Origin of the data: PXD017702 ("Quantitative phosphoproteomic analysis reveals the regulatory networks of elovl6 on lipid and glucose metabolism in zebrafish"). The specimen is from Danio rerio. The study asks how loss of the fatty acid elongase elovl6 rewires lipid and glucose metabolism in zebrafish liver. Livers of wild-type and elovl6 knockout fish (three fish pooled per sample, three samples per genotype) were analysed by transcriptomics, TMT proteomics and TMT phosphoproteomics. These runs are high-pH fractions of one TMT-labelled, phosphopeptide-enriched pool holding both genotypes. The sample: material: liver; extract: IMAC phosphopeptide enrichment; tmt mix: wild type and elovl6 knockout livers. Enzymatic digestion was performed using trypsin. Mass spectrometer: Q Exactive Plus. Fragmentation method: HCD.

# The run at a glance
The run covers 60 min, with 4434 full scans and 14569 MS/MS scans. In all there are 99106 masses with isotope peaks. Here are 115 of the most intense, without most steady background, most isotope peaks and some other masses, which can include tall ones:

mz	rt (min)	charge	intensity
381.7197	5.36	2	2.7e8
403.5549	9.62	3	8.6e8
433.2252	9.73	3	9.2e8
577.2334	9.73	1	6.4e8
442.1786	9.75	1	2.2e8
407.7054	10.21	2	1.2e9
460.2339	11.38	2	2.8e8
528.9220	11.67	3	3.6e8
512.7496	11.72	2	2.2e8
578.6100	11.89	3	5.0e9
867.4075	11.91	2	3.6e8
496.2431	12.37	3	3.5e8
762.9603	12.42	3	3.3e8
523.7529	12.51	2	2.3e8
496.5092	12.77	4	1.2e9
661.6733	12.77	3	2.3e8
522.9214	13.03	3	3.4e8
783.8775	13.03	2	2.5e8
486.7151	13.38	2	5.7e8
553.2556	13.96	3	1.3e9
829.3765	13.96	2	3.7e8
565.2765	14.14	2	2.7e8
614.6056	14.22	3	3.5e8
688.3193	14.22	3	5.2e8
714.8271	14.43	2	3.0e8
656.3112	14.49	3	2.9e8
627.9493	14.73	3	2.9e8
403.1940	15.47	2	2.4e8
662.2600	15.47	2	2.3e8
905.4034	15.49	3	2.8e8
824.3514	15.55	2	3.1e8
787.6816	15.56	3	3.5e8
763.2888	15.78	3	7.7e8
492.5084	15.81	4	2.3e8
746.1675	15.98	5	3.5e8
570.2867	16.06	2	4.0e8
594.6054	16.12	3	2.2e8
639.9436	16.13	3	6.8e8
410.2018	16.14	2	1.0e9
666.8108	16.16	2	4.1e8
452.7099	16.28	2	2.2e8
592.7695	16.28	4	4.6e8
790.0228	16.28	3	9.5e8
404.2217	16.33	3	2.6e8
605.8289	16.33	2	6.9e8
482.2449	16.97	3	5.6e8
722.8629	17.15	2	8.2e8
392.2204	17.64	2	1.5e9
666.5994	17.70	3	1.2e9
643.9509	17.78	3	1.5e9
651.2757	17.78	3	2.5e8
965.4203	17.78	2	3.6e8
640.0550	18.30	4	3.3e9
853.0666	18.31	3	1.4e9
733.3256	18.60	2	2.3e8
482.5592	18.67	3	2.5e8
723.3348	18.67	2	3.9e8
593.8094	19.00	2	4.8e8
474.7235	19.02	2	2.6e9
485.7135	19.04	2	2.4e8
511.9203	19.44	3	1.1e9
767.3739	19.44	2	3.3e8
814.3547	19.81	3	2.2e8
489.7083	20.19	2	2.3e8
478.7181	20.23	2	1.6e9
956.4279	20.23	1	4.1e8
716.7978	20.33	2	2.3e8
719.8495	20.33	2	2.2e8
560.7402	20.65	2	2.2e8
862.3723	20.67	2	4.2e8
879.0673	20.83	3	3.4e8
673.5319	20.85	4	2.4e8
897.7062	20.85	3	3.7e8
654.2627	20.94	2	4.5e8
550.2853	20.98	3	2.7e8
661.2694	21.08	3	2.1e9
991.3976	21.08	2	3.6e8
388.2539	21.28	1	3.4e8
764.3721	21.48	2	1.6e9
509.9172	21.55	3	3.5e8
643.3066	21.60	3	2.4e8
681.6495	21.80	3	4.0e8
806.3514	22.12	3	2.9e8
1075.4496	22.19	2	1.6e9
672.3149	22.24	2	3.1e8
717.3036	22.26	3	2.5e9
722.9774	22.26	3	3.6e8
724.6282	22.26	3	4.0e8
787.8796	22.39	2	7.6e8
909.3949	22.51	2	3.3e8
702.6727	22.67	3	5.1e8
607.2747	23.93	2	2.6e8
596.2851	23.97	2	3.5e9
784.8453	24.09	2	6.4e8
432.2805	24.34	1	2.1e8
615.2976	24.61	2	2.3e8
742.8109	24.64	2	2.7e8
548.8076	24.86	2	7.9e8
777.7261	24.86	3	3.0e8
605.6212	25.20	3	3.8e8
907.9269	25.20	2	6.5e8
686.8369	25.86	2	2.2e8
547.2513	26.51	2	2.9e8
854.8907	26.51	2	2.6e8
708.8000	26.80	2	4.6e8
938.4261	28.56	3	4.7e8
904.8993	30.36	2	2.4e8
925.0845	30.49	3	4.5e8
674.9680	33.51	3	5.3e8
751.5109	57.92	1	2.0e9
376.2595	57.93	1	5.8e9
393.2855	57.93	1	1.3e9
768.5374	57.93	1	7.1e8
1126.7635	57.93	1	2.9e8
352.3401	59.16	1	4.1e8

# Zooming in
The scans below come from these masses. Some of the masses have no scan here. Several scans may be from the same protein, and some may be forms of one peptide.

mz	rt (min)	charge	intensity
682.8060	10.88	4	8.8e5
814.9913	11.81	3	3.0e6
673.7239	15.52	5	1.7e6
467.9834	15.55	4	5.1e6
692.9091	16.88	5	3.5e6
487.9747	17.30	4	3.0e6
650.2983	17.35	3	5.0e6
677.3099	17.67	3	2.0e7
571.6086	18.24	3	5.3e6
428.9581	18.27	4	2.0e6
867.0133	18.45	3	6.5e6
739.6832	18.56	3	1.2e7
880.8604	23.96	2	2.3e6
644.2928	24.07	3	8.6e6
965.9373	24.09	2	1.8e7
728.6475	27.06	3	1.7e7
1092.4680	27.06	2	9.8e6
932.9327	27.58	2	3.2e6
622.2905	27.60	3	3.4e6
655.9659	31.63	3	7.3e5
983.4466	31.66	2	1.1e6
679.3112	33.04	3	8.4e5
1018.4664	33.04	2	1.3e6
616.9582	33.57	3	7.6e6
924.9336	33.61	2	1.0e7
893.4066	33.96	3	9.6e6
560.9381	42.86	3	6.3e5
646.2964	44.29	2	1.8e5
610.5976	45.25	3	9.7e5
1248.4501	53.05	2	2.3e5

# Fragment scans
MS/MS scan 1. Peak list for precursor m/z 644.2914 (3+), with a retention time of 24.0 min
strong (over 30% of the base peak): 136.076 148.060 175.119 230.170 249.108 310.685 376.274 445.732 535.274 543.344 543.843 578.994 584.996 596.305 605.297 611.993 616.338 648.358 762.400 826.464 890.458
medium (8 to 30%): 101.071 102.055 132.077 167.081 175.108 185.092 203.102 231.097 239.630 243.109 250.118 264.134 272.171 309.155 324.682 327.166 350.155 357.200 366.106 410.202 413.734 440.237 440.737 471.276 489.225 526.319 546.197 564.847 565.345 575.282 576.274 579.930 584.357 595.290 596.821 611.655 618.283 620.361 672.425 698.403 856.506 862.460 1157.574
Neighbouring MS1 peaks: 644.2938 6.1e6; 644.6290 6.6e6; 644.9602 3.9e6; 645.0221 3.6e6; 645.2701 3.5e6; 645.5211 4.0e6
Proposed peptides:
  [+229.1629]-TM[+15.9949]GLNQPST[+79.9663]PTQTTE, 0.60
  [+229.1629]-TM[+15.9949]GLNQPS[+79.9663]TPTQTTE, 0.30
  [+229.1629]-TM[+15.9949]GLNQPSTPT[+79.9663]QTTE, 0.05
Interpreted peaks (top candidate): 535.274 is b3 | 148.060 is y1 | 648.358 is b4 | 890.458 is b6 | 249.108 is y2 | 762.400 is b5 | 230.170 is intact tag | 826.464 is b6-CH4SO | 1157.574 is b9-H3PO4 | 101.071 is imm(Q) | 698.403 is b5-CH4SO | 327.166 is internal PTQ | 309.155 is internal PTQ-H2O | 862.460 is a6 | 102.055 is imm(E) | 366.106 is internal PST[+79.9663] | 584.357 is b4-CH4SO | 620.361 is a4 | 231.097 is y2-H2O | 350.155 is y3 | 471.276 is b3-CH4SO

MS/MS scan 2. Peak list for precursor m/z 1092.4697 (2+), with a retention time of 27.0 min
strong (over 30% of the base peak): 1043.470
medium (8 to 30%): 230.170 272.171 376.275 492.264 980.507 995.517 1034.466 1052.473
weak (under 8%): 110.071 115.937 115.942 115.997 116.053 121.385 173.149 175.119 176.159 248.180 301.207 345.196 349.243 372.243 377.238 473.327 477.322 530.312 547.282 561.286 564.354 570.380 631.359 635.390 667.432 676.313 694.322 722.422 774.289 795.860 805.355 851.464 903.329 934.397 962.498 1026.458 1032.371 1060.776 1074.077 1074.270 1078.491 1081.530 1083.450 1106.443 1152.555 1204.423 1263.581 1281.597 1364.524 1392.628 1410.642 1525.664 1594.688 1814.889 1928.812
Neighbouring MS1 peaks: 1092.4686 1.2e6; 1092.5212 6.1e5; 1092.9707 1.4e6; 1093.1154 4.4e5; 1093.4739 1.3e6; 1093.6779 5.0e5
Proposed peptides:
  [+229.1629]-FDS[+79.9663]DEEGDEESASTK[+229.1629], 0.99
Interpreted peaks: 1043.470 is precursor-H3PO4++ | 230.170 is intact tag | 492.264 is b2 | 376.275 is y1 | 980.507 is y7 | 676.313 is b4-H3PO4 | 561.286 is b3-H3PO4 | 1152.555 is y9 | 564.354 is y3 | 722.422 is y5 | 1106.443 is b8-H3PO4 | 1083.450 is precursor-H2O++ | 477.322 is y2 | 377.238 is b1 | 635.390 is y4 | 1410.642 is y11 | 851.464 is y6 | 1263.581 is y10-H2O | 934.397 is b6-H3PO4 | 774.289 is b4 | 1204.423 is b8 | 1525.664 is y12 | 1392.628 is y11-H2O | 962.498 is y7-H2O | 1594.688 is y13-H3PO4 | 349.243 is a1 | 1281.597 is y10 | 1032.371 is b6 | 805.355 is b5-H3PO4 | 1364.524 is b10-H3PO4 | 903.329 is b5

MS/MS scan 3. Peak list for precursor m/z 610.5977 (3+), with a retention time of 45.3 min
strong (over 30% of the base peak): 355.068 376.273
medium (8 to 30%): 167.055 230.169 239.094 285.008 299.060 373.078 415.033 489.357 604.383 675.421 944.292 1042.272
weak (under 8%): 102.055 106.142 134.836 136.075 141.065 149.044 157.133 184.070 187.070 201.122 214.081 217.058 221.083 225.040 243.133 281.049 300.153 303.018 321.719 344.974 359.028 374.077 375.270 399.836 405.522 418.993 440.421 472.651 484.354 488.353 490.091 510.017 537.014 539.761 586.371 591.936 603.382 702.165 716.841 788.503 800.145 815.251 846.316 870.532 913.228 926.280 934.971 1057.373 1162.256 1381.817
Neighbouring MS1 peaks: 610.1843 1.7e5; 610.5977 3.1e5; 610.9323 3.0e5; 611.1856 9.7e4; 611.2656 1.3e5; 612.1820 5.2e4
Proposed peptides: none found

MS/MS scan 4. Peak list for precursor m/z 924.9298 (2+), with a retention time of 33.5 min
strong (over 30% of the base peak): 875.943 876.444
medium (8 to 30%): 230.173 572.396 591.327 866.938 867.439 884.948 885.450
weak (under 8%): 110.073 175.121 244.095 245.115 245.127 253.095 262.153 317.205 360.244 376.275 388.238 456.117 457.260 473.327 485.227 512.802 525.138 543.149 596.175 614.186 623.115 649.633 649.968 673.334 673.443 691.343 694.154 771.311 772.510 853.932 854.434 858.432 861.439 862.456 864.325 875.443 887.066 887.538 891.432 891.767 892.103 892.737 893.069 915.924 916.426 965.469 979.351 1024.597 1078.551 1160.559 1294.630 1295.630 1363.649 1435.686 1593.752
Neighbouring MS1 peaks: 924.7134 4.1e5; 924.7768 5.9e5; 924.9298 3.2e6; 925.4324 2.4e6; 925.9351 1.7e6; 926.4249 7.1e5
Proposed peptides:
  [+229.1629]-SAS[+79.9663]TDLGTTDMVVSR, 0.90
Interpreted peaks: 876.444 is precursor-H3PO4++ isotope | 875.943 is precursor-H3PO4++ | 591.327 is y5 | 1078.551 is y10 | 673.334 is b5-H3PO4 | 175.121 is y1 | 457.260 is b3-H3PO4 | 916.426 is precursor-NH3++ | 317.205 is b1 | 1160.559 is b10-H3PO4 | 388.238 is b2 | 771.311 is b5 | 965.469 is y9 | 1295.630 is y12 isotope | 891.432 is y8-NH3 | 1294.630 is y12 | 915.924 is precursor-H2O++ | 360.244 is a2 | 1363.649 is y13-H3PO4 | 262.153 is y2 | 245.127 is y2-NH3

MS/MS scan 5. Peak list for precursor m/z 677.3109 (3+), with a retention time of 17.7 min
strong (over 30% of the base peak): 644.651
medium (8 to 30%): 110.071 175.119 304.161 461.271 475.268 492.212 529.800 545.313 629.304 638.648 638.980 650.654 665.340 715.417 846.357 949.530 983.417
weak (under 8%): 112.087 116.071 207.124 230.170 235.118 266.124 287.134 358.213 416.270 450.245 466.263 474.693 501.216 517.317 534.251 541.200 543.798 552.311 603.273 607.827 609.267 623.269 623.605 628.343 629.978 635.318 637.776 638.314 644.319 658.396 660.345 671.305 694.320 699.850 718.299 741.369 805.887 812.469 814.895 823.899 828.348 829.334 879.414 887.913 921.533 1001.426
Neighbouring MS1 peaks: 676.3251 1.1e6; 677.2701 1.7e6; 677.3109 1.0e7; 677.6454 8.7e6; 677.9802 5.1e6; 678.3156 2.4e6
Proposed peptides:
  [+229.1629]-SVELGPHHQDS[+79.9663]TEER, 0.99
Interpreted peaks: 644.651 is precursor-H3PO4+++ | 715.417 is b5 | 110.071 is imm(H) | 304.161 is y2 | 475.268 is b7++ | 175.119 is y1 | 983.417 is y8-H3PO4 | 545.313 is b3 | 665.340 is b10++ | 949.530 is b7 | 492.212 is y8-H3PO4++ | 846.357 is y7-H3PO4 | 718.299 is y6-H3PO4 | 658.396 is b4 | 543.798 is b8++ | 603.273 is y5-H3PO4 | 814.895 is b13-H3PO4++ | 921.533 is a7 | 607.827 is b9++ | 694.320 is y12-H3PO4++ | 534.251 is y4 | 699.850 is b11-H3PO4++ | 230.170 is intact tag | 541.200 is y8++ | 466.263 is b7-H2O++ | 879.414 is b14-H3PO4++ | 207.124 is internal PH-CO | 112.087 is imm(R-NH3) | 416.270 is b2 | 517.317 is a3 | 235.118 is internal PH | 609.267 is y10-H3PO4++ | 671.305 is precursor-H2O+++ | 266.124 is internal HQ | 287.134 is y2-NH3 | 812.469 is b6 | 637.776 is y11-H3PO4++

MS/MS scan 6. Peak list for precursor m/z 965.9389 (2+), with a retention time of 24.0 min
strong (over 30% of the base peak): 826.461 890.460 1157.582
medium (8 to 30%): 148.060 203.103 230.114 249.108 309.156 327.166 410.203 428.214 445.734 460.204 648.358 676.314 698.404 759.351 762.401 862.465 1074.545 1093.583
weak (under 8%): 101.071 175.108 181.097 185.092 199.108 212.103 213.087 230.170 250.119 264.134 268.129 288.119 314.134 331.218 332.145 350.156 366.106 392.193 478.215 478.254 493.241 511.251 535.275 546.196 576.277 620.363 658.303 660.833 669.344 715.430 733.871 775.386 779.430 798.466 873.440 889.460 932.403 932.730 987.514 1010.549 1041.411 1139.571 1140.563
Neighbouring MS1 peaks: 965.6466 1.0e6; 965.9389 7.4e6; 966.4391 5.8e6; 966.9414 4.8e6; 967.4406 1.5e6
Proposed peptides:
  [+229.1629]-TM[+15.9949]GLNQPST[+79.9663]PTQTTE, 0.98
Interpreted peaks: 890.460 is b6 | 1157.582 is b9-H3PO4 | 826.461 is b6-CH4SO | 762.401 is b5 | 676.314 is y6 | 648.358 is b4 | 1074.545 is b8 | 759.351 is y7-H3PO4 | 862.465 is a6 | 309.156 is internal PTQ-H2O | 327.166 is internal PTQ | 249.108 is y2 | 698.404 is b5-CH4SO | 203.103 is internal TT | 148.060 is y1 | 428.214 is internal PTQT | 230.114 is internal TQ | 460.204 is y4-H2O | 181.097 is internal PT-H2O | 230.170 is intact tag | 366.106 is internal PST[+79.9663] | 101.071 is imm(Q) | 1041.411 is y9 | 658.303 is y6-H2O | 212.103 is internal TQ-H2O | 185.092 is internal PS | 350.156 is y3 | 478.215 is y4 | 331.218 is b1 | 175.108 is internal TT-CO | 620.363 is a4 | 535.275 is b3 | 478.254 is b2 | 199.108 is internal PT | 987.514 is b7 | 1010.549 is b8-CH4SO | 873.440 is b6-NH3 | 332.145 is y3-H2O

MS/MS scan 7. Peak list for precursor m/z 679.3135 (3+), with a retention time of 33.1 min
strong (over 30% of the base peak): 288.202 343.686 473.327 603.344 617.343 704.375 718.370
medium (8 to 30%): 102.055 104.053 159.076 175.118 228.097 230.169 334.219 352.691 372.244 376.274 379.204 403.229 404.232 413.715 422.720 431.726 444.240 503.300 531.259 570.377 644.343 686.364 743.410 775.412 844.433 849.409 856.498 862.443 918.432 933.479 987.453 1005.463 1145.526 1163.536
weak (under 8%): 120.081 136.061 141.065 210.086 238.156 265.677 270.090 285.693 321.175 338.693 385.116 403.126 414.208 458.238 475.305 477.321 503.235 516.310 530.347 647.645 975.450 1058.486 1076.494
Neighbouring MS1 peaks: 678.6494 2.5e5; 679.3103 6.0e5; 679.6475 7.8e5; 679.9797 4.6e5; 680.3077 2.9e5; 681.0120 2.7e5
Proposed peptides:
  [+229.1629]-SSVNSASASS[+79.9663]MDSLDIR, 0.95
Interpreted peaks: 288.202 is y2 | 617.343 is b4 | 704.375 is b5 | 718.370 is y6 | 603.344 is y5 | 775.412 is b6 | 503.300 is b3 | 175.118 is y1 | 686.364 is b5-H2O | 844.433 is b7-H2O | 1005.463 is y9-H3PO4 | 230.169 is intact tag | 918.432 is y8-H3PO4 | 862.443 is b7 | 404.232 is b2 | 403.229 is y3 | 159.076 is internal SA | 933.479 is b8 | 849.409 is y7 | 104.053 is imm(M) | 1163.536 is y11-H3PO4 | 516.310 is y4 | 503.235 is y9-H3PO4++ | 141.065 is internal SA-H2O | 1076.494 is y10-H3PO4 | 475.305 is a3

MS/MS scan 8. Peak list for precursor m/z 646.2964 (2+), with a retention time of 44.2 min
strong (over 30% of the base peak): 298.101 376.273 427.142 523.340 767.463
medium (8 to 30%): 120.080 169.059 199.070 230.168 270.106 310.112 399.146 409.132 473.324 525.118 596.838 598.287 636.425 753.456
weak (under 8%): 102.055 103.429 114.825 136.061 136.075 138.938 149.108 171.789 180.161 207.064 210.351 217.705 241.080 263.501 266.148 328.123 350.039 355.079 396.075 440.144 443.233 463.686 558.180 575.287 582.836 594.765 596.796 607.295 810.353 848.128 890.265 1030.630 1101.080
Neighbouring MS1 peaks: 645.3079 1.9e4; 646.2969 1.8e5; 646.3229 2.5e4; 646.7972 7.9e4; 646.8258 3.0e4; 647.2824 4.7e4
Proposed peptides:
  [+42.0106]-GS[+79.9663]EEMIFK[+229.1629], 0.99
Interpreted peaks: 523.340 is y2 | 427.142 is b4-H3PO4 | 298.101 is b3-H3PO4 | 376.273 is y1 | 767.463 is y4 | 636.425 is y3 | 525.118 is b4 | 230.168 is intact tag | 169.059 is b2-H3PO4 | 120.080 is imm(F) | 102.055 is imm(E) | 396.075 is b3 | 558.180 is b5-H3PO4

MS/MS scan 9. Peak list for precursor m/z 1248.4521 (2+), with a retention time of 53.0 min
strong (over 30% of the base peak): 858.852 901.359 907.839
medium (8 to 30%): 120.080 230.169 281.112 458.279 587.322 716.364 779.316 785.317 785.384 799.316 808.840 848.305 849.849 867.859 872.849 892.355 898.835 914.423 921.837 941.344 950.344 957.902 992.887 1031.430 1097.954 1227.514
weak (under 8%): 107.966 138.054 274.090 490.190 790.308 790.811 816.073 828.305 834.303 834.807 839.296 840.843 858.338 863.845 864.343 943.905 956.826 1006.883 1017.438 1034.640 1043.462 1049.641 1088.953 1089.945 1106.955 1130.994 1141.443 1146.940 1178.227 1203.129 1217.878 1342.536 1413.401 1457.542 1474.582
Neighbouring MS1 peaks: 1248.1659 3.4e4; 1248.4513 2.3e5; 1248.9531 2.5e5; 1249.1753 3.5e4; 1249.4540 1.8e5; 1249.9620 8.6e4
Proposed peptides: none found

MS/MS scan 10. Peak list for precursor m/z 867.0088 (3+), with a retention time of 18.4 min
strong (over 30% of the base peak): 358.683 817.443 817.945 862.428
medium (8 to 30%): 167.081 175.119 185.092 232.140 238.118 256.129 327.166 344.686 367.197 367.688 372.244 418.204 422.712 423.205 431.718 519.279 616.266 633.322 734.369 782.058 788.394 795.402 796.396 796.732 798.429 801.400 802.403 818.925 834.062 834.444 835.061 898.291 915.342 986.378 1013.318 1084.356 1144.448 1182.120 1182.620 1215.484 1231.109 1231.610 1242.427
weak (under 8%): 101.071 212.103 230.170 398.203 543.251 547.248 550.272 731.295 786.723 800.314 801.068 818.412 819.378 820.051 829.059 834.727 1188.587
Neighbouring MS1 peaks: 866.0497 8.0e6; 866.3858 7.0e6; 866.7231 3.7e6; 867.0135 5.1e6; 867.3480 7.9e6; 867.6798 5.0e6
Proposed peptides:
  [+229.1629]-AAM[+15.9949]NTQPSAAAGTADS[+79.9663]DS[+79.9663]EGEGR, 0.99
Interpreted peaks: 862.428 is b6 | 238.118 is internal PSA-H2O | 175.119 is y1 | 327.166 is internal TQP | 232.140 is y2 | 798.429 is b6-CH4SO | 734.369 is b5 | 256.129 is internal PSA | 519.279 is b3 | 418.204 is y4 | 633.322 is b4 | 1242.427 is y12-H3PO4 | 1013.318 is y9-H3PO4 | 616.266 is y6-H3PO4 | 372.244 is b2 | 898.291 is y8-H3PO4 | 1084.356 is y10-H3PO4 | 547.248 is y5 | 101.071 is imm(Q) | 398.203 is internal PSAAA | 230.170 is intact tag | 731.295 is y7-H3PO4 | 1188.587 is b10

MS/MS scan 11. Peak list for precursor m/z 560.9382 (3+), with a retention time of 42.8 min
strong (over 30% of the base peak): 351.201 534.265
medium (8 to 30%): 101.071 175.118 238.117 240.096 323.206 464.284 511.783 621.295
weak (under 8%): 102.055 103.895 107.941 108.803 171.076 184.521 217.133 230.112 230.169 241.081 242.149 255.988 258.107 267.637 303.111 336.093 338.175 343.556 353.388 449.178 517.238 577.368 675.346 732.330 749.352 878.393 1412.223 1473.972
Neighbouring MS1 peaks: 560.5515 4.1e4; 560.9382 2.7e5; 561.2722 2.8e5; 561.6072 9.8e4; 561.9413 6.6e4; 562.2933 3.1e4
Proposed peptides: unassigned

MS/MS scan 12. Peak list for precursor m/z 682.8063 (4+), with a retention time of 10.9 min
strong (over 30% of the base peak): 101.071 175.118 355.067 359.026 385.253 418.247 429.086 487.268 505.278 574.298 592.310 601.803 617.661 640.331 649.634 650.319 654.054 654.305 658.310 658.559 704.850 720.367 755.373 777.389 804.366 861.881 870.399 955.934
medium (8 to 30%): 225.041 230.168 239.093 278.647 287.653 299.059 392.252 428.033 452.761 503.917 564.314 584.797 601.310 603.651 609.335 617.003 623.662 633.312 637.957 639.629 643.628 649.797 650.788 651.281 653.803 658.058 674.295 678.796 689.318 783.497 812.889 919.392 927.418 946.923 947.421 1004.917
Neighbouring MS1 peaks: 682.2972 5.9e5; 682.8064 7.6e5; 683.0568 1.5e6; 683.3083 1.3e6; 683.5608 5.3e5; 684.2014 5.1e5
Proposed peptides:
  [+229.1629]-STSSQGNDDTESSSHRDRS[+79.9663]PLR, 0.55
  [+229.1629]-STSSQGNDDTESS[+79.9663]SHRDRSPLR, 0.15
  [+229.1629]-STSSQGNDDTESSS[+79.9663]HRDRSPLR, 0.15
  [+229.1629]-STSSQGNDDTES[+79.9663]SSHRDRSPLR, 0.10
Interpreted peaks (top candidate): 505.278 is b3 | 592.310 is b4 | 658.310 is precursor-H3PO4++++ | 720.367 is b5 | 175.118 is y1 | 777.389 is b6 | 640.331 is y11-H3PO4++ | 658.559 is precursor-H3PO4++++ isotope | 870.399 is y15-H3PO4++ | 804.366 is y13++ | 487.268 is b3-H2O | 755.373 is y13-H3PO4++ | 861.881 is y14++ | 704.850 is y12-H3PO4++ | 418.247 is b2 | 955.934 is y17-H3PO4++ | 574.298 is b4-H2O | 101.071 is imm(Q) | 385.253 is y3 | 812.889 is y14-H3PO4++ | 674.295 is b17+++ | 919.392 is y15++ | 564.314 is a4 | 689.318 is y11++ | 927.418 is y16-H3PO4++ | 651.281 is y16+++ | 230.168 is intact tag | 1004.917 is y17++

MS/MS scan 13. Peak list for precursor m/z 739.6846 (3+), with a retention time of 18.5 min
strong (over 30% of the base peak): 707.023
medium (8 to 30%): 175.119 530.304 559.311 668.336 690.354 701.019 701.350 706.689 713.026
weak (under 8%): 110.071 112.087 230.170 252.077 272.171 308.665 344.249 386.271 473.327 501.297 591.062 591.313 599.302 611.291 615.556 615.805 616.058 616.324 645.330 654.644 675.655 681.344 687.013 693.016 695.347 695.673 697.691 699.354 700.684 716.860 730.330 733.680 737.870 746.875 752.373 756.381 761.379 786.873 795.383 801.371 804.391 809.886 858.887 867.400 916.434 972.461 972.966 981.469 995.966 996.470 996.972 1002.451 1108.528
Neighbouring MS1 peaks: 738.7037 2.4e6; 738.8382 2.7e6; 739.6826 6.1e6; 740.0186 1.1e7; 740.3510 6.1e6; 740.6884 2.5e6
Proposed peptides:
  [+229.1629]-RDDAS[+79.9663]MDK[+229.1629]DDNQIR, 0.99
Interpreted peaks: 707.023 is precursor-H3PO4+++ | 530.304 is y4 | 559.311 is y7++ | 175.119 is y1 | 795.383 is b10-H3PO4++ | 752.373 is y11-H3PO4++ | 616.324 is b3 | 230.170 is intact tag | 645.330 is y5 | 737.870 is b9-H3PO4++ | 809.886 is y12-H3PO4++ | 501.297 is b2 | 1002.451 is b7-H3PO4 | 916.434 is b12-H3PO4++ | 386.271 is b1 | 867.400 is y13-H3PO4++ | 756.381 is b5-H3PO4 | 112.087 is imm(R-NH3) | 308.665 is b3++ | 733.680 is precursor-H2O+++ | 599.302 is b3-NH3 | 716.860 is y10-H3PO4++

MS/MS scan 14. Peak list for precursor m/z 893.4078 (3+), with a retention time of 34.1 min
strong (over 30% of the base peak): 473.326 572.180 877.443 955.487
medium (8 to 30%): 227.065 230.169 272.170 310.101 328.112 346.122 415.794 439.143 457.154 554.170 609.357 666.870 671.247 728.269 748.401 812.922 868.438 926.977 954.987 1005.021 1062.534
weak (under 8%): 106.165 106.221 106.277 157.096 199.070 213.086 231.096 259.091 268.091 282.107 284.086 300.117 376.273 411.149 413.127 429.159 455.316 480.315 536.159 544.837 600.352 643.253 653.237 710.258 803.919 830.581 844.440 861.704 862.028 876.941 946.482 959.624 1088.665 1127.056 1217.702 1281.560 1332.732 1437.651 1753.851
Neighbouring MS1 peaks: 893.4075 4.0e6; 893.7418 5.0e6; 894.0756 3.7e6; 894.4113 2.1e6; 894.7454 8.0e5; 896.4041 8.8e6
Proposed peptides:
  [+42.0106]-S[+79.9663]DTEDVGVEEYDEEEK[+229.1629]PK[+229.1629], 0.50
  [+42.0106]-SDT[+79.9663]EDVGVEEYDEEEK[+229.1629]PK[+229.1629], 0.50
Interpreted peaks (top candidate): 955.487 is y12++ | 572.180 is b5-H3PO4 | 877.443 is y10++ | 473.326 is y2 | 328.112 is b3-H3PO4 | 227.065 is b2-H3PO4 | 609.357 is y6++ | 812.922 is y9++ | 748.401 is y8++ | 457.154 is b4-H3PO4 | 230.169 is intact tag | 926.977 is y11++ | 1005.021 is y13++ | 728.269 is b7-H3PO4 | 1062.534 is y14++ | 415.794 is y3++ | 346.122 is internal DTE | 671.247 is b6-H3PO4 | 666.870 is y7++ | 868.438 is y10-H2O++ | 480.315 is y4++ | 544.837 is y5++ | 376.273 is y1 | 946.482 is y12-H2O++ | 830.581 is y3 | 600.352 is y6-H2O++ | 231.096 is internal TE | 1127.056 is y15++ | 1332.732 is y7 | 959.624 is y4 | 803.919 is y9-H2O++ | 157.096 is internal VG | 259.091 is internal EE | 455.316 is y2-H2O | 213.086 is internal TE-H2O | 1088.665 is y5 | 1217.702 is y6

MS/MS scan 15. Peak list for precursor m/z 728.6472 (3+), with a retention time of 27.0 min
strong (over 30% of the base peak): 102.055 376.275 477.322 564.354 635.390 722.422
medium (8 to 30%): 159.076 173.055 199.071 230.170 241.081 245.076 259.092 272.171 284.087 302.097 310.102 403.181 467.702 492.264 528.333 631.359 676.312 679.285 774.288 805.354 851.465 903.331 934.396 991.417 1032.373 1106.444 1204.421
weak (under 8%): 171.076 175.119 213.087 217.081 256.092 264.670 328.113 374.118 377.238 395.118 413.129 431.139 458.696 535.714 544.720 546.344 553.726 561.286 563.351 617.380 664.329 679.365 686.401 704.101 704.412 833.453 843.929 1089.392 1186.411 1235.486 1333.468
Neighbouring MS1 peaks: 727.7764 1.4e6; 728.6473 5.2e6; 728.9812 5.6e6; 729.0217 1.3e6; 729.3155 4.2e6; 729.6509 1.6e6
Same neutral mass as scan 2, in a different charge state and at about the same time. Recurring here: scan 2's b6, b8, y1, y2, y3, y4, y5 and y6.
Proposed peptides:
  [+229.1629]-FDS[+79.9663]DEEGDEESASTK[+229.1629], 0.99
Interpreted peaks: 564.354 is y3 | 376.275 is y1 | 477.322 is y2 | 102.055 is imm(E) | 722.422 is y5 | 635.390 is y4 | 903.331 is b5 | 1204.421 is b8 | 1032.373 is b6 | 676.312 is b4-H3PO4 | 805.354 is b5-H3PO4 | 230.170 is intact tag | 1106.444 is b8-H3PO4 | 241.081 is internal EE-H2O | 934.396 is b6-H3PO4 | 245.076 is internal DE | 259.092 is internal EE | 302.097 is internal EGD | 774.288 is b4 | 851.465 is y6 | 173.055 is internal GD | 492.264 is b2 | 284.087 is internal EGD-H2O | 991.417 is b7-H3PO4 | 159.076 is internal SA | 199.071 is internal ES-H2O | 217.081 is internal ES | 1089.392 is b7 | 1333.468 is b9 | 1235.486 is b9-H3PO4 | 704.412 is y5-H2O | 431.139 is internal DEEG | 561.286 is b3-H3PO4 | 546.344 is y3-H2O | 377.238 is b1 | 617.380 is y4-H2O | 833.453 is y6-H2O | 374.118 is internal DEE | 1186.411 is b8-H2O

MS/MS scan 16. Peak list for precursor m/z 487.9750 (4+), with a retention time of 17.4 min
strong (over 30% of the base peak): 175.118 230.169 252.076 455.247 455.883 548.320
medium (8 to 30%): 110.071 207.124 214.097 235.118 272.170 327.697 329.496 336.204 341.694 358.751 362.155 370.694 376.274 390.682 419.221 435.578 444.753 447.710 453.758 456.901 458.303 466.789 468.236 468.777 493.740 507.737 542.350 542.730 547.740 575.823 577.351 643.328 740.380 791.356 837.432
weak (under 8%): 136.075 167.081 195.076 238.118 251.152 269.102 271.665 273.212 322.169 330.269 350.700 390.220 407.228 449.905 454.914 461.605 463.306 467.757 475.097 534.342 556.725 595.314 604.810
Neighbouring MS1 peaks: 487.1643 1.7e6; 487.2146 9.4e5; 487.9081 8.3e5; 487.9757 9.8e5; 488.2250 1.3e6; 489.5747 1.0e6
Proposed peptides:
  [+229.1629]-RS[+79.9663]SAS[+79.9663]PHPPPFSHR, 0.45
  [+229.1629]-RSS[+79.9663]AS[+79.9663]PHPPPFSHR, 0.45
Interpreted peaks (top candidate): 175.118 is y1 | 230.169 is intact tag | 643.328 is y5 | 370.694 is y6++ | 110.071 is imm(H) | 419.221 is y7++ | 740.380 is y6 | 390.682 is b5-H3PO4++ | 837.432 is y7 | 507.737 is b7-H3PO4++ | 322.169 is y5++ | 556.725 is b7++ | 271.665 is b3-H3PO4++

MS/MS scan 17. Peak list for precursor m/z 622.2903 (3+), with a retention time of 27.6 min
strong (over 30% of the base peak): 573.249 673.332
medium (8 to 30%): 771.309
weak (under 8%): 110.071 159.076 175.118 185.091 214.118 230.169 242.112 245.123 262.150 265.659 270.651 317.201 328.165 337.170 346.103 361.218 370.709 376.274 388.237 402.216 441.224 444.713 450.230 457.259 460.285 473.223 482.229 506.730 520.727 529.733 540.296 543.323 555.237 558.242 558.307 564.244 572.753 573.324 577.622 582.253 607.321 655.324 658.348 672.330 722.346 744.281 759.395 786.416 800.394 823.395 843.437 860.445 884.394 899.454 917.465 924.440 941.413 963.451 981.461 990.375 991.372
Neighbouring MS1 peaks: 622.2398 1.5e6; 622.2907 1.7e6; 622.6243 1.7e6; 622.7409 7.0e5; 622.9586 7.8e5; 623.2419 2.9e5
Against scan 4, this peptide measures about 16.00 Da heavier. Shared peaks include scan 4's b1, b2, b5, y1 and y2. Shifted by that mass: that scan's y5 to 607.321, y9 to 981.461.
Proposed peptides:
  [+229.1629]-SAS[+79.9663]TDLGTTDM[+15.9949]VVSR, 0.95
Interpreted peaks: 673.332 is b5-H3PO4 | 771.309 is b5 | 917.465 is y9-CH4SO | 361.218 is y3 | 262.150 is y2 | 658.348 is y6-CH4SO | 722.346 is y6 | 175.118 is y1 | 543.323 is y5-CH4SO | 759.395 is y7-CH4SO | 823.395 is y7 | 786.416 is b6-H3PO4 | 460.285 is y4 | 843.437 is b7-H3PO4 | 607.321 is y5 | 981.461 is y9 | 230.169 is intact tag | 482.229 is y9-H2O++ | 963.451 is y9-H2O | 860.445 is y8-CH4SO | 457.259 is b3-H3PO4 | 558.307 is b4-H3PO4 | 924.440 is y8 | 884.394 is b6 | 388.237 is b2 | 245.123 is y2-NH3 | 941.413 is b7 | 317.201 is b1 | 555.237 is b3

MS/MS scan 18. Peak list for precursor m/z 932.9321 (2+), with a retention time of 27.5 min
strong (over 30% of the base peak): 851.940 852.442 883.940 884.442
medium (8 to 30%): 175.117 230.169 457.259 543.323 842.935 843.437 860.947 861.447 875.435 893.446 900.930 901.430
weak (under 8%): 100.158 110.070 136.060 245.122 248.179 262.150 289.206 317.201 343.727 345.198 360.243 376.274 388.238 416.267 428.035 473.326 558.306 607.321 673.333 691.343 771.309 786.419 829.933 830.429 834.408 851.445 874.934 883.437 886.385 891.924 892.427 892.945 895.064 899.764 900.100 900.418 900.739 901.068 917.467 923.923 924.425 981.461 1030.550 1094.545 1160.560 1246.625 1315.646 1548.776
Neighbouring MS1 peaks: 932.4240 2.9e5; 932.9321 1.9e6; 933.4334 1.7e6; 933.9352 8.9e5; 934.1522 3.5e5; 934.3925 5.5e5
The same neutral mass as scan 17, at another charge and at about the same time. Recurring here: scan 17's b1, b2, b5, y1, y2, y5 and y9.
Proposed peptides:
  [+229.1629]-SAS[+79.9663]TDLGTTDM[+15.9949]VVSR, 0.85
  [+229.1629]-SAST[+79.9663]DLGTTDM[+15.9949]VVSR, 0.15
Interpreted peaks (top candidate): 884.442 is precursor-H3PO4++ isotope | 883.940 is precursor-H3PO4++ | 901.430 is precursor-CH4SO++ isotope | 843.437 is b7-H3PO4 | 900.930 is precursor-CH4SO++ | 230.169 is intact tag | 543.323 is y5-CH4SO | 457.259 is b3-H3PO4 | 175.117 is y1 | 1030.550 is y10-CH4SO | 673.333 is b5-H3PO4 | 317.201 is b1 | 388.238 is b2 | 607.321 is y5 | 262.150 is y2 | 1160.560 is b10-H3PO4 | 1094.545 is y10 | 771.309 is b5 | 924.425 is precursor-H2O++ isotope | 917.467 is y9-CH4SO | 558.306 is b4-H3PO4 | 289.206 is a1 | 245.122 is y2-NH3 | 786.419 is b6-H3PO4 | 1246.625 is y12-CH4SO | 360.243 is a2 | 981.461 is y9 | 923.923 is precursor-H2O++

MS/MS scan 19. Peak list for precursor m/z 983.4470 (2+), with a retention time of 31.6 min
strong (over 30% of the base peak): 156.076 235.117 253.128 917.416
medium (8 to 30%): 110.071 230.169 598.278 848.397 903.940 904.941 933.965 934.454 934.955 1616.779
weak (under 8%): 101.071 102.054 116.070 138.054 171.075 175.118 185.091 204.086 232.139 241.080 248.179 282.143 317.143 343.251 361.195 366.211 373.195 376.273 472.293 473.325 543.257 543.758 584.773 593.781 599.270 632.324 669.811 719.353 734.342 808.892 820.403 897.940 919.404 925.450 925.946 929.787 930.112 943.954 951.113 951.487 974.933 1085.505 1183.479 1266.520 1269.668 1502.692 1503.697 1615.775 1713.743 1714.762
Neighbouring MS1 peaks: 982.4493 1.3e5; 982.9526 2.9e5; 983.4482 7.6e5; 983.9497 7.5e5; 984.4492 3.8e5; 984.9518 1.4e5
Proposed peptides:
  [+229.1629]-LEC[+57.0215]SES[+79.9663]PATSTQLPH, 0.99
Interpreted peaks: 253.128 is y2 | 235.117 is y2-H2O | 156.076 is y1 | 917.416 is b6-H3PO4 | 934.955 is precursor-H3PO4++ isotope | 110.071 is imm(H) | 230.169 is intact tag | 934.454 is precursor-H3PO4++ | 1616.779 is b13-H3PO4 isotope | 848.397 is b5 | 366.211 is y3 | 1503.697 is b12-H3PO4 isotope | 1615.775 is b13-H3PO4 | 472.293 is b2 | 343.251 is b1 | 951.487 is y9 | 1502.692 is b12-H3PO4 | 1085.505 is b8-H3PO4 | 317.143 is internal STQ | 101.071 is imm(Q) | 1266.520 is b9-H2O | 974.933 is precursor-NH3++ | 1183.479 is b8 | 632.324 is b3 | 102.054 is imm(E) | 719.353 is b4 | 820.403 is a5 | 1713.743 is b13

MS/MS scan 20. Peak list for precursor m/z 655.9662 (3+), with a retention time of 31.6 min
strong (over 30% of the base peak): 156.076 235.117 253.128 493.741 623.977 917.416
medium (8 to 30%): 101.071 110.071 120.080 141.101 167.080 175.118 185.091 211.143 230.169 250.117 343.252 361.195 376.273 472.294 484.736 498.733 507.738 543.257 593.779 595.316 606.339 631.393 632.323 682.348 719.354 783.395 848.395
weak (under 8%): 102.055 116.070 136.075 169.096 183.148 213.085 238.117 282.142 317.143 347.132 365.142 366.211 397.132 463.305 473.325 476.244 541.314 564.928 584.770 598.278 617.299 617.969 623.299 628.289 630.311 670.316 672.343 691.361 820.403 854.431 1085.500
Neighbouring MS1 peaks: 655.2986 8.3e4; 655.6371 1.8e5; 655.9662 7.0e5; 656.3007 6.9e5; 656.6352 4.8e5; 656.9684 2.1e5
The same neutral mass as scan 19, at another charge and at about the same time. Shared peaks include that scan's b1, b2, b3, b4, b5, y1, y2 and y3.
Proposed peptides:
  [+229.1629]-LEC[+57.0215]SES[+79.9663]PATSTQLPH, 0.99
Interpreted peaks: 253.128 is y2 | 235.117 is y2-H2O | 156.076 is y1 | 917.416 is b6-H3PO4 | 632.323 is b3 | 719.354 is b4 | 230.169 is intact tag | 783.395 is y7 | 110.071 is imm(H) | 472.294 is b2 | 682.348 is y6 | 848.395 is b5 | 101.071 is imm(Q) | 211.143 is internal LP | 343.252 is b1 | 595.316 is y5 | 141.101 is internal PA-CO | 366.211 is y3 | 854.431 is y8 | 169.096 is internal PA | 317.143 is internal STQ | 623.299 is precursor-H3PO4+++ | 102.055 is imm(E) | 183.148 is internal LP-CO | 820.403 is a5 | 1085.500 is b8-H3PO4 | 691.361 is a4 | 476.244 is y9++

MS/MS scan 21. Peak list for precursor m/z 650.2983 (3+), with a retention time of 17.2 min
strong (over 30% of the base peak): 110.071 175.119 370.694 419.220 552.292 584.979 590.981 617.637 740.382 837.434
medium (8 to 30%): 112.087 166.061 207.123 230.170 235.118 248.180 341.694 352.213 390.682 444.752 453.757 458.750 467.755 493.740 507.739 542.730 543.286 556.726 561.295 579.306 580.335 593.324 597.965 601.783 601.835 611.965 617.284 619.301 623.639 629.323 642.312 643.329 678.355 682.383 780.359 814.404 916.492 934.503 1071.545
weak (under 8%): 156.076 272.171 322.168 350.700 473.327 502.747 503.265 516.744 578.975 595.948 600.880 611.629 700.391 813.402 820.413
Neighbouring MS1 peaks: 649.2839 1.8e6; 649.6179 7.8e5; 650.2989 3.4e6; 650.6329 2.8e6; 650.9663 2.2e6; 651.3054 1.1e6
Proposed peptides:
  [+229.1629]-RS[+79.9663]SAS[+79.9663]PHPPPFSHR, 0.55
  [+229.1629]-RSS[+79.9663]AS[+79.9663]PHPPPFSHR, 0.25
  [+229.1629]-RS[+79.9663]S[+79.9663]ASPHPPPFSHR, 0.10
Interpreted peaks (top candidate): 837.434 is y7 | 419.220 is y7++ | 617.637 is precursor-H3PO4+++ | 175.119 is y1 | 110.071 is imm(H) | 370.694 is y6++ | 740.382 is y6 | 235.118 is internal PH | 643.329 is y5 | 507.739 is b7-H3PO4++ | 230.170 is intact tag | 207.123 is internal PH-CO | 390.682 is b5-H3PO4++ | 780.359 is b5-H3PO4 | 556.726 is b7++ | 1071.545 is y9 | 112.087 is imm(R-NH3) | 322.168 is y5++ | 820.413 is y7-NH3

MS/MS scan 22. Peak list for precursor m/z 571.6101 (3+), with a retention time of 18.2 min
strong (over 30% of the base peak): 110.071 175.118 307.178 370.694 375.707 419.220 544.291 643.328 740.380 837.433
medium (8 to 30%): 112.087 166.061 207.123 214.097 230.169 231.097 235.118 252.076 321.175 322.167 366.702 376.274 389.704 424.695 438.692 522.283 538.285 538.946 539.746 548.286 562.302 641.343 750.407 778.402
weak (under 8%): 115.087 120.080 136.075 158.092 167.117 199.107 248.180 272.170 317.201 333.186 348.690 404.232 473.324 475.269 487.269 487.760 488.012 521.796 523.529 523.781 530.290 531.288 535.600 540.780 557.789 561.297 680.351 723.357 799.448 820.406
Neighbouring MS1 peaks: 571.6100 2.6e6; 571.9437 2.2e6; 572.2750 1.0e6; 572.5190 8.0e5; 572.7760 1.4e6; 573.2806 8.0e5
Proposed peptides:
  [+229.1629]-SSAS[+79.9663]PHPPPFSHR, 0.99
Interpreted peaks: 837.433 is y7 | 544.291 is b4-H3PO4 | 110.071 is imm(H) | 370.694 is y6++ | 419.220 is y7++ | 175.118 is y1 | 740.380 is y6 | 643.328 is y5 | 230.169 is intact tag | 235.118 is internal PH | 778.402 is b6-H3PO4 | 538.946 is precursor-H3PO4+++ | 389.704 is b6-H3PO4++ | 641.343 is b5-H3PO4 | 207.123 is internal PH-CO | 112.087 is imm(R-NH3) | 322.167 is y5++ | 438.692 is b6++ | 120.080 is imm(F) | 820.406 is y7-NH3 | 317.201 is b1 | 475.269 is b3 | 404.232 is b2 | 723.357 is y6-NH3 | 158.092 is y1-NH3

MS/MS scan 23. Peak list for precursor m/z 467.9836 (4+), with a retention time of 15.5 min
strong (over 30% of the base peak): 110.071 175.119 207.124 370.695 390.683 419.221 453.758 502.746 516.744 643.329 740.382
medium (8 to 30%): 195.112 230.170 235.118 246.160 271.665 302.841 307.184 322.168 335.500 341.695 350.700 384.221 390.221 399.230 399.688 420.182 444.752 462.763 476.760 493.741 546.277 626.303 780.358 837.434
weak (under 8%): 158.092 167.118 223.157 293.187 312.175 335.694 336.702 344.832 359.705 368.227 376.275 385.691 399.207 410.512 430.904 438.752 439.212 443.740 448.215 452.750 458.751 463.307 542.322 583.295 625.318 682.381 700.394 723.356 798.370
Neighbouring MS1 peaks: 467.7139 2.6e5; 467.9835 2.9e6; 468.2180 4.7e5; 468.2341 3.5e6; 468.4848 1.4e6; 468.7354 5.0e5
Relative to scan 22, this peptide measures about 156.10 Da heavier. Shared peaks include scan 22's y1, y5, y5++, y6, y6++, y7 and y7++. Moved by the same mass, divided by the ion's charge: that scan's b6++ to 516.744 (b7++ here).
Proposed peptides:
  [+229.1629]-RSS[+79.9663]ASPHPPPFSHR, 0.65
  [+229.1629]-RS[+79.9663]SASPHPPPFSHR, 0.35
Interpreted peaks (top candidate): 370.695 is y6++ | 643.329 is y5 | 110.071 is imm(H) | 740.382 is y6 | 390.683 is b5-H2O++ | 175.119 is y1 | 516.744 is b7++ | 419.221 is y7++ | 207.124 is internal PH-CO | 322.168 is y5++ | 350.700 is b5-H3PO4++ | 837.434 is y7 | 399.230 is b6-H3PO4++ | 546.277 is y4 | 307.184 is b4-H3PO4++ | 271.665 is b3-H3PO4++ | 235.118 is internal PH | 195.112 is internal PP | 626.303 is y5-NH3 | 399.688 is b5++ | 780.358 is b5-H2O | 230.170 is intact tag | 344.832 is b7+++ | 448.215 is b6++ | 312.175 is y2 | 167.118 is internal PP-CO | 439.212 is b6-H2O++ | 700.394 is b5-H3PO4 | 399.207 is y3 | 723.356 is y6-NH3 | 542.322 is b3-H3PO4 | 158.092 is y1-NH3 | 625.318 is y5-H2O | 798.370 is b5

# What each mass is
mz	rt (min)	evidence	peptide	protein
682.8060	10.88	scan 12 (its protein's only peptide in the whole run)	[+229.1629]-STSSQGNDDTESSSHRDRS[+79.9663]PLR (site uncertain)	phf6 (rests on one peptide)
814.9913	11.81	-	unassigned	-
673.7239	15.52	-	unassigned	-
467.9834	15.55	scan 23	[+229.1629]-RSS[+79.9663]ASPHPPPFSHR (site uncertain)	cpeb4
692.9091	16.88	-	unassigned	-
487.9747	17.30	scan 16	[+229.1629]-RS[+79.9663]SAS[+79.9663]PHPPPFSHR (site uncertain)	cpeb4
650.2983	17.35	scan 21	[+229.1629]-RS[+79.9663]SAS[+79.9663]PHPPPFSHR (site uncertain)	cpeb4
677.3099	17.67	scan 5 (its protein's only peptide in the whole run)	[+229.1629]-SVELGPHHQDS[+79.9663]TEER	kalrnb (rests on one peptide)
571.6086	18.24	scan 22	[+229.1629]-SSAS[+79.9663]PHPPPFSHR	cpeb4
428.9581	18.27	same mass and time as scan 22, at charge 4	[+229.1629]-SSAS[+79.9663]PHPPPFSHR	cpeb4
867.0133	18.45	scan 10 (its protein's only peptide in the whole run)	[+229.1629]-AAM[+15.9949]NTQPSAAAGTADS[+79.9663]DS[+79.9663]EGEGR	rabl6b (rests on one peptide)
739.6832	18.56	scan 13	[+229.1629]-RDDAS[+79.9663]MDK[+229.1629]DDNQIR	r3hdm2
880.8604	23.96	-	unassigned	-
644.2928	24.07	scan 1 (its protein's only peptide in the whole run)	[+229.1629]-TM[+15.9949]GLNQPST[+79.9663]PTQTTE (site uncertain)	map2k2b (rests on one peptide)
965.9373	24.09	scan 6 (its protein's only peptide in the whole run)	[+229.1629]-TM[+15.9949]GLNQPST[+79.9663]PTQTTE	map2k2b (rests on one peptide)
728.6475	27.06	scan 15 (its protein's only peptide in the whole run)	[+229.1629]-FDS[+79.9663]DEEGDEESASTK[+229.1629]	ssb (rests on one peptide)
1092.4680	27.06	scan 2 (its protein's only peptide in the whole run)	[+229.1629]-FDS[+79.9663]DEEGDEESASTK[+229.1629]	ssb (rests on one peptide)
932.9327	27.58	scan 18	[+229.1629]-SAS[+79.9663]TDLGTTDM[+15.9949]VVSR (site uncertain)	r3hdm2
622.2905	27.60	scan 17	[+229.1629]-SAS[+79.9663]TDLGTTDM[+15.9949]VVSR	r3hdm2
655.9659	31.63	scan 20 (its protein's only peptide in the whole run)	[+229.1629]-LEC[+57.0215]SES[+79.9663]PATSTQLPH	taf6 (rests on one peptide)
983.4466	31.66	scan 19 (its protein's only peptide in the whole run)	[+229.1629]-LEC[+57.0215]SES[+79.9663]PATSTQLPH	taf6 (rests on one peptide)
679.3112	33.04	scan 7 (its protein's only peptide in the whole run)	[+229.1629]-SSVNSASASS[+79.9663]MDSLDIR	raph1b (rests on one peptide)
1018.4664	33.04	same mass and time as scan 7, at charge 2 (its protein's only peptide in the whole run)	[+229.1629]-SSVNSASASS[+79.9663]MDSLDIR	raph1b (rests on one peptide)
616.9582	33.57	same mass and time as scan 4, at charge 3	[+229.1629]-SAS[+79.9663]TDLGTTDMVVSR	r3hdm2
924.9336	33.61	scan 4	[+229.1629]-SAS[+79.9663]TDLGTTDMVVSR	r3hdm2
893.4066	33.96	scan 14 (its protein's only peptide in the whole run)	[+42.0106]-S[+79.9663]DTEDVGVEEYDEEEK[+229.1629]PK[+229.1629] (site uncertain)	tnnt3b (rests on one peptide)
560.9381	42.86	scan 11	unassigned	-
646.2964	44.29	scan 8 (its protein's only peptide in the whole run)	[+42.0106]-GS[+79.9663]EEMIFK[+229.1629]	si:ch73-193c12.2 (rests on one peptide)
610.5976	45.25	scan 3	unassigned	-
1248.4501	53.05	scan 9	unassigned	-

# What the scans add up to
- Scans 4, 13, 17 and 18: 2 peptides of R3H domain-containing protein 2 isoform X1 (r3hdm2, A0AC58JWM1). These scans cover residues 258-271 and 935-949 of its 1052 residues.
- Scans 16, 21, 22 and 23: 2 peptides of Cytoplasmic polyadenylation element-binding protein 4 (cpeb4, Q7SXN4). These scans cover residues 181-194 of its 635 residues.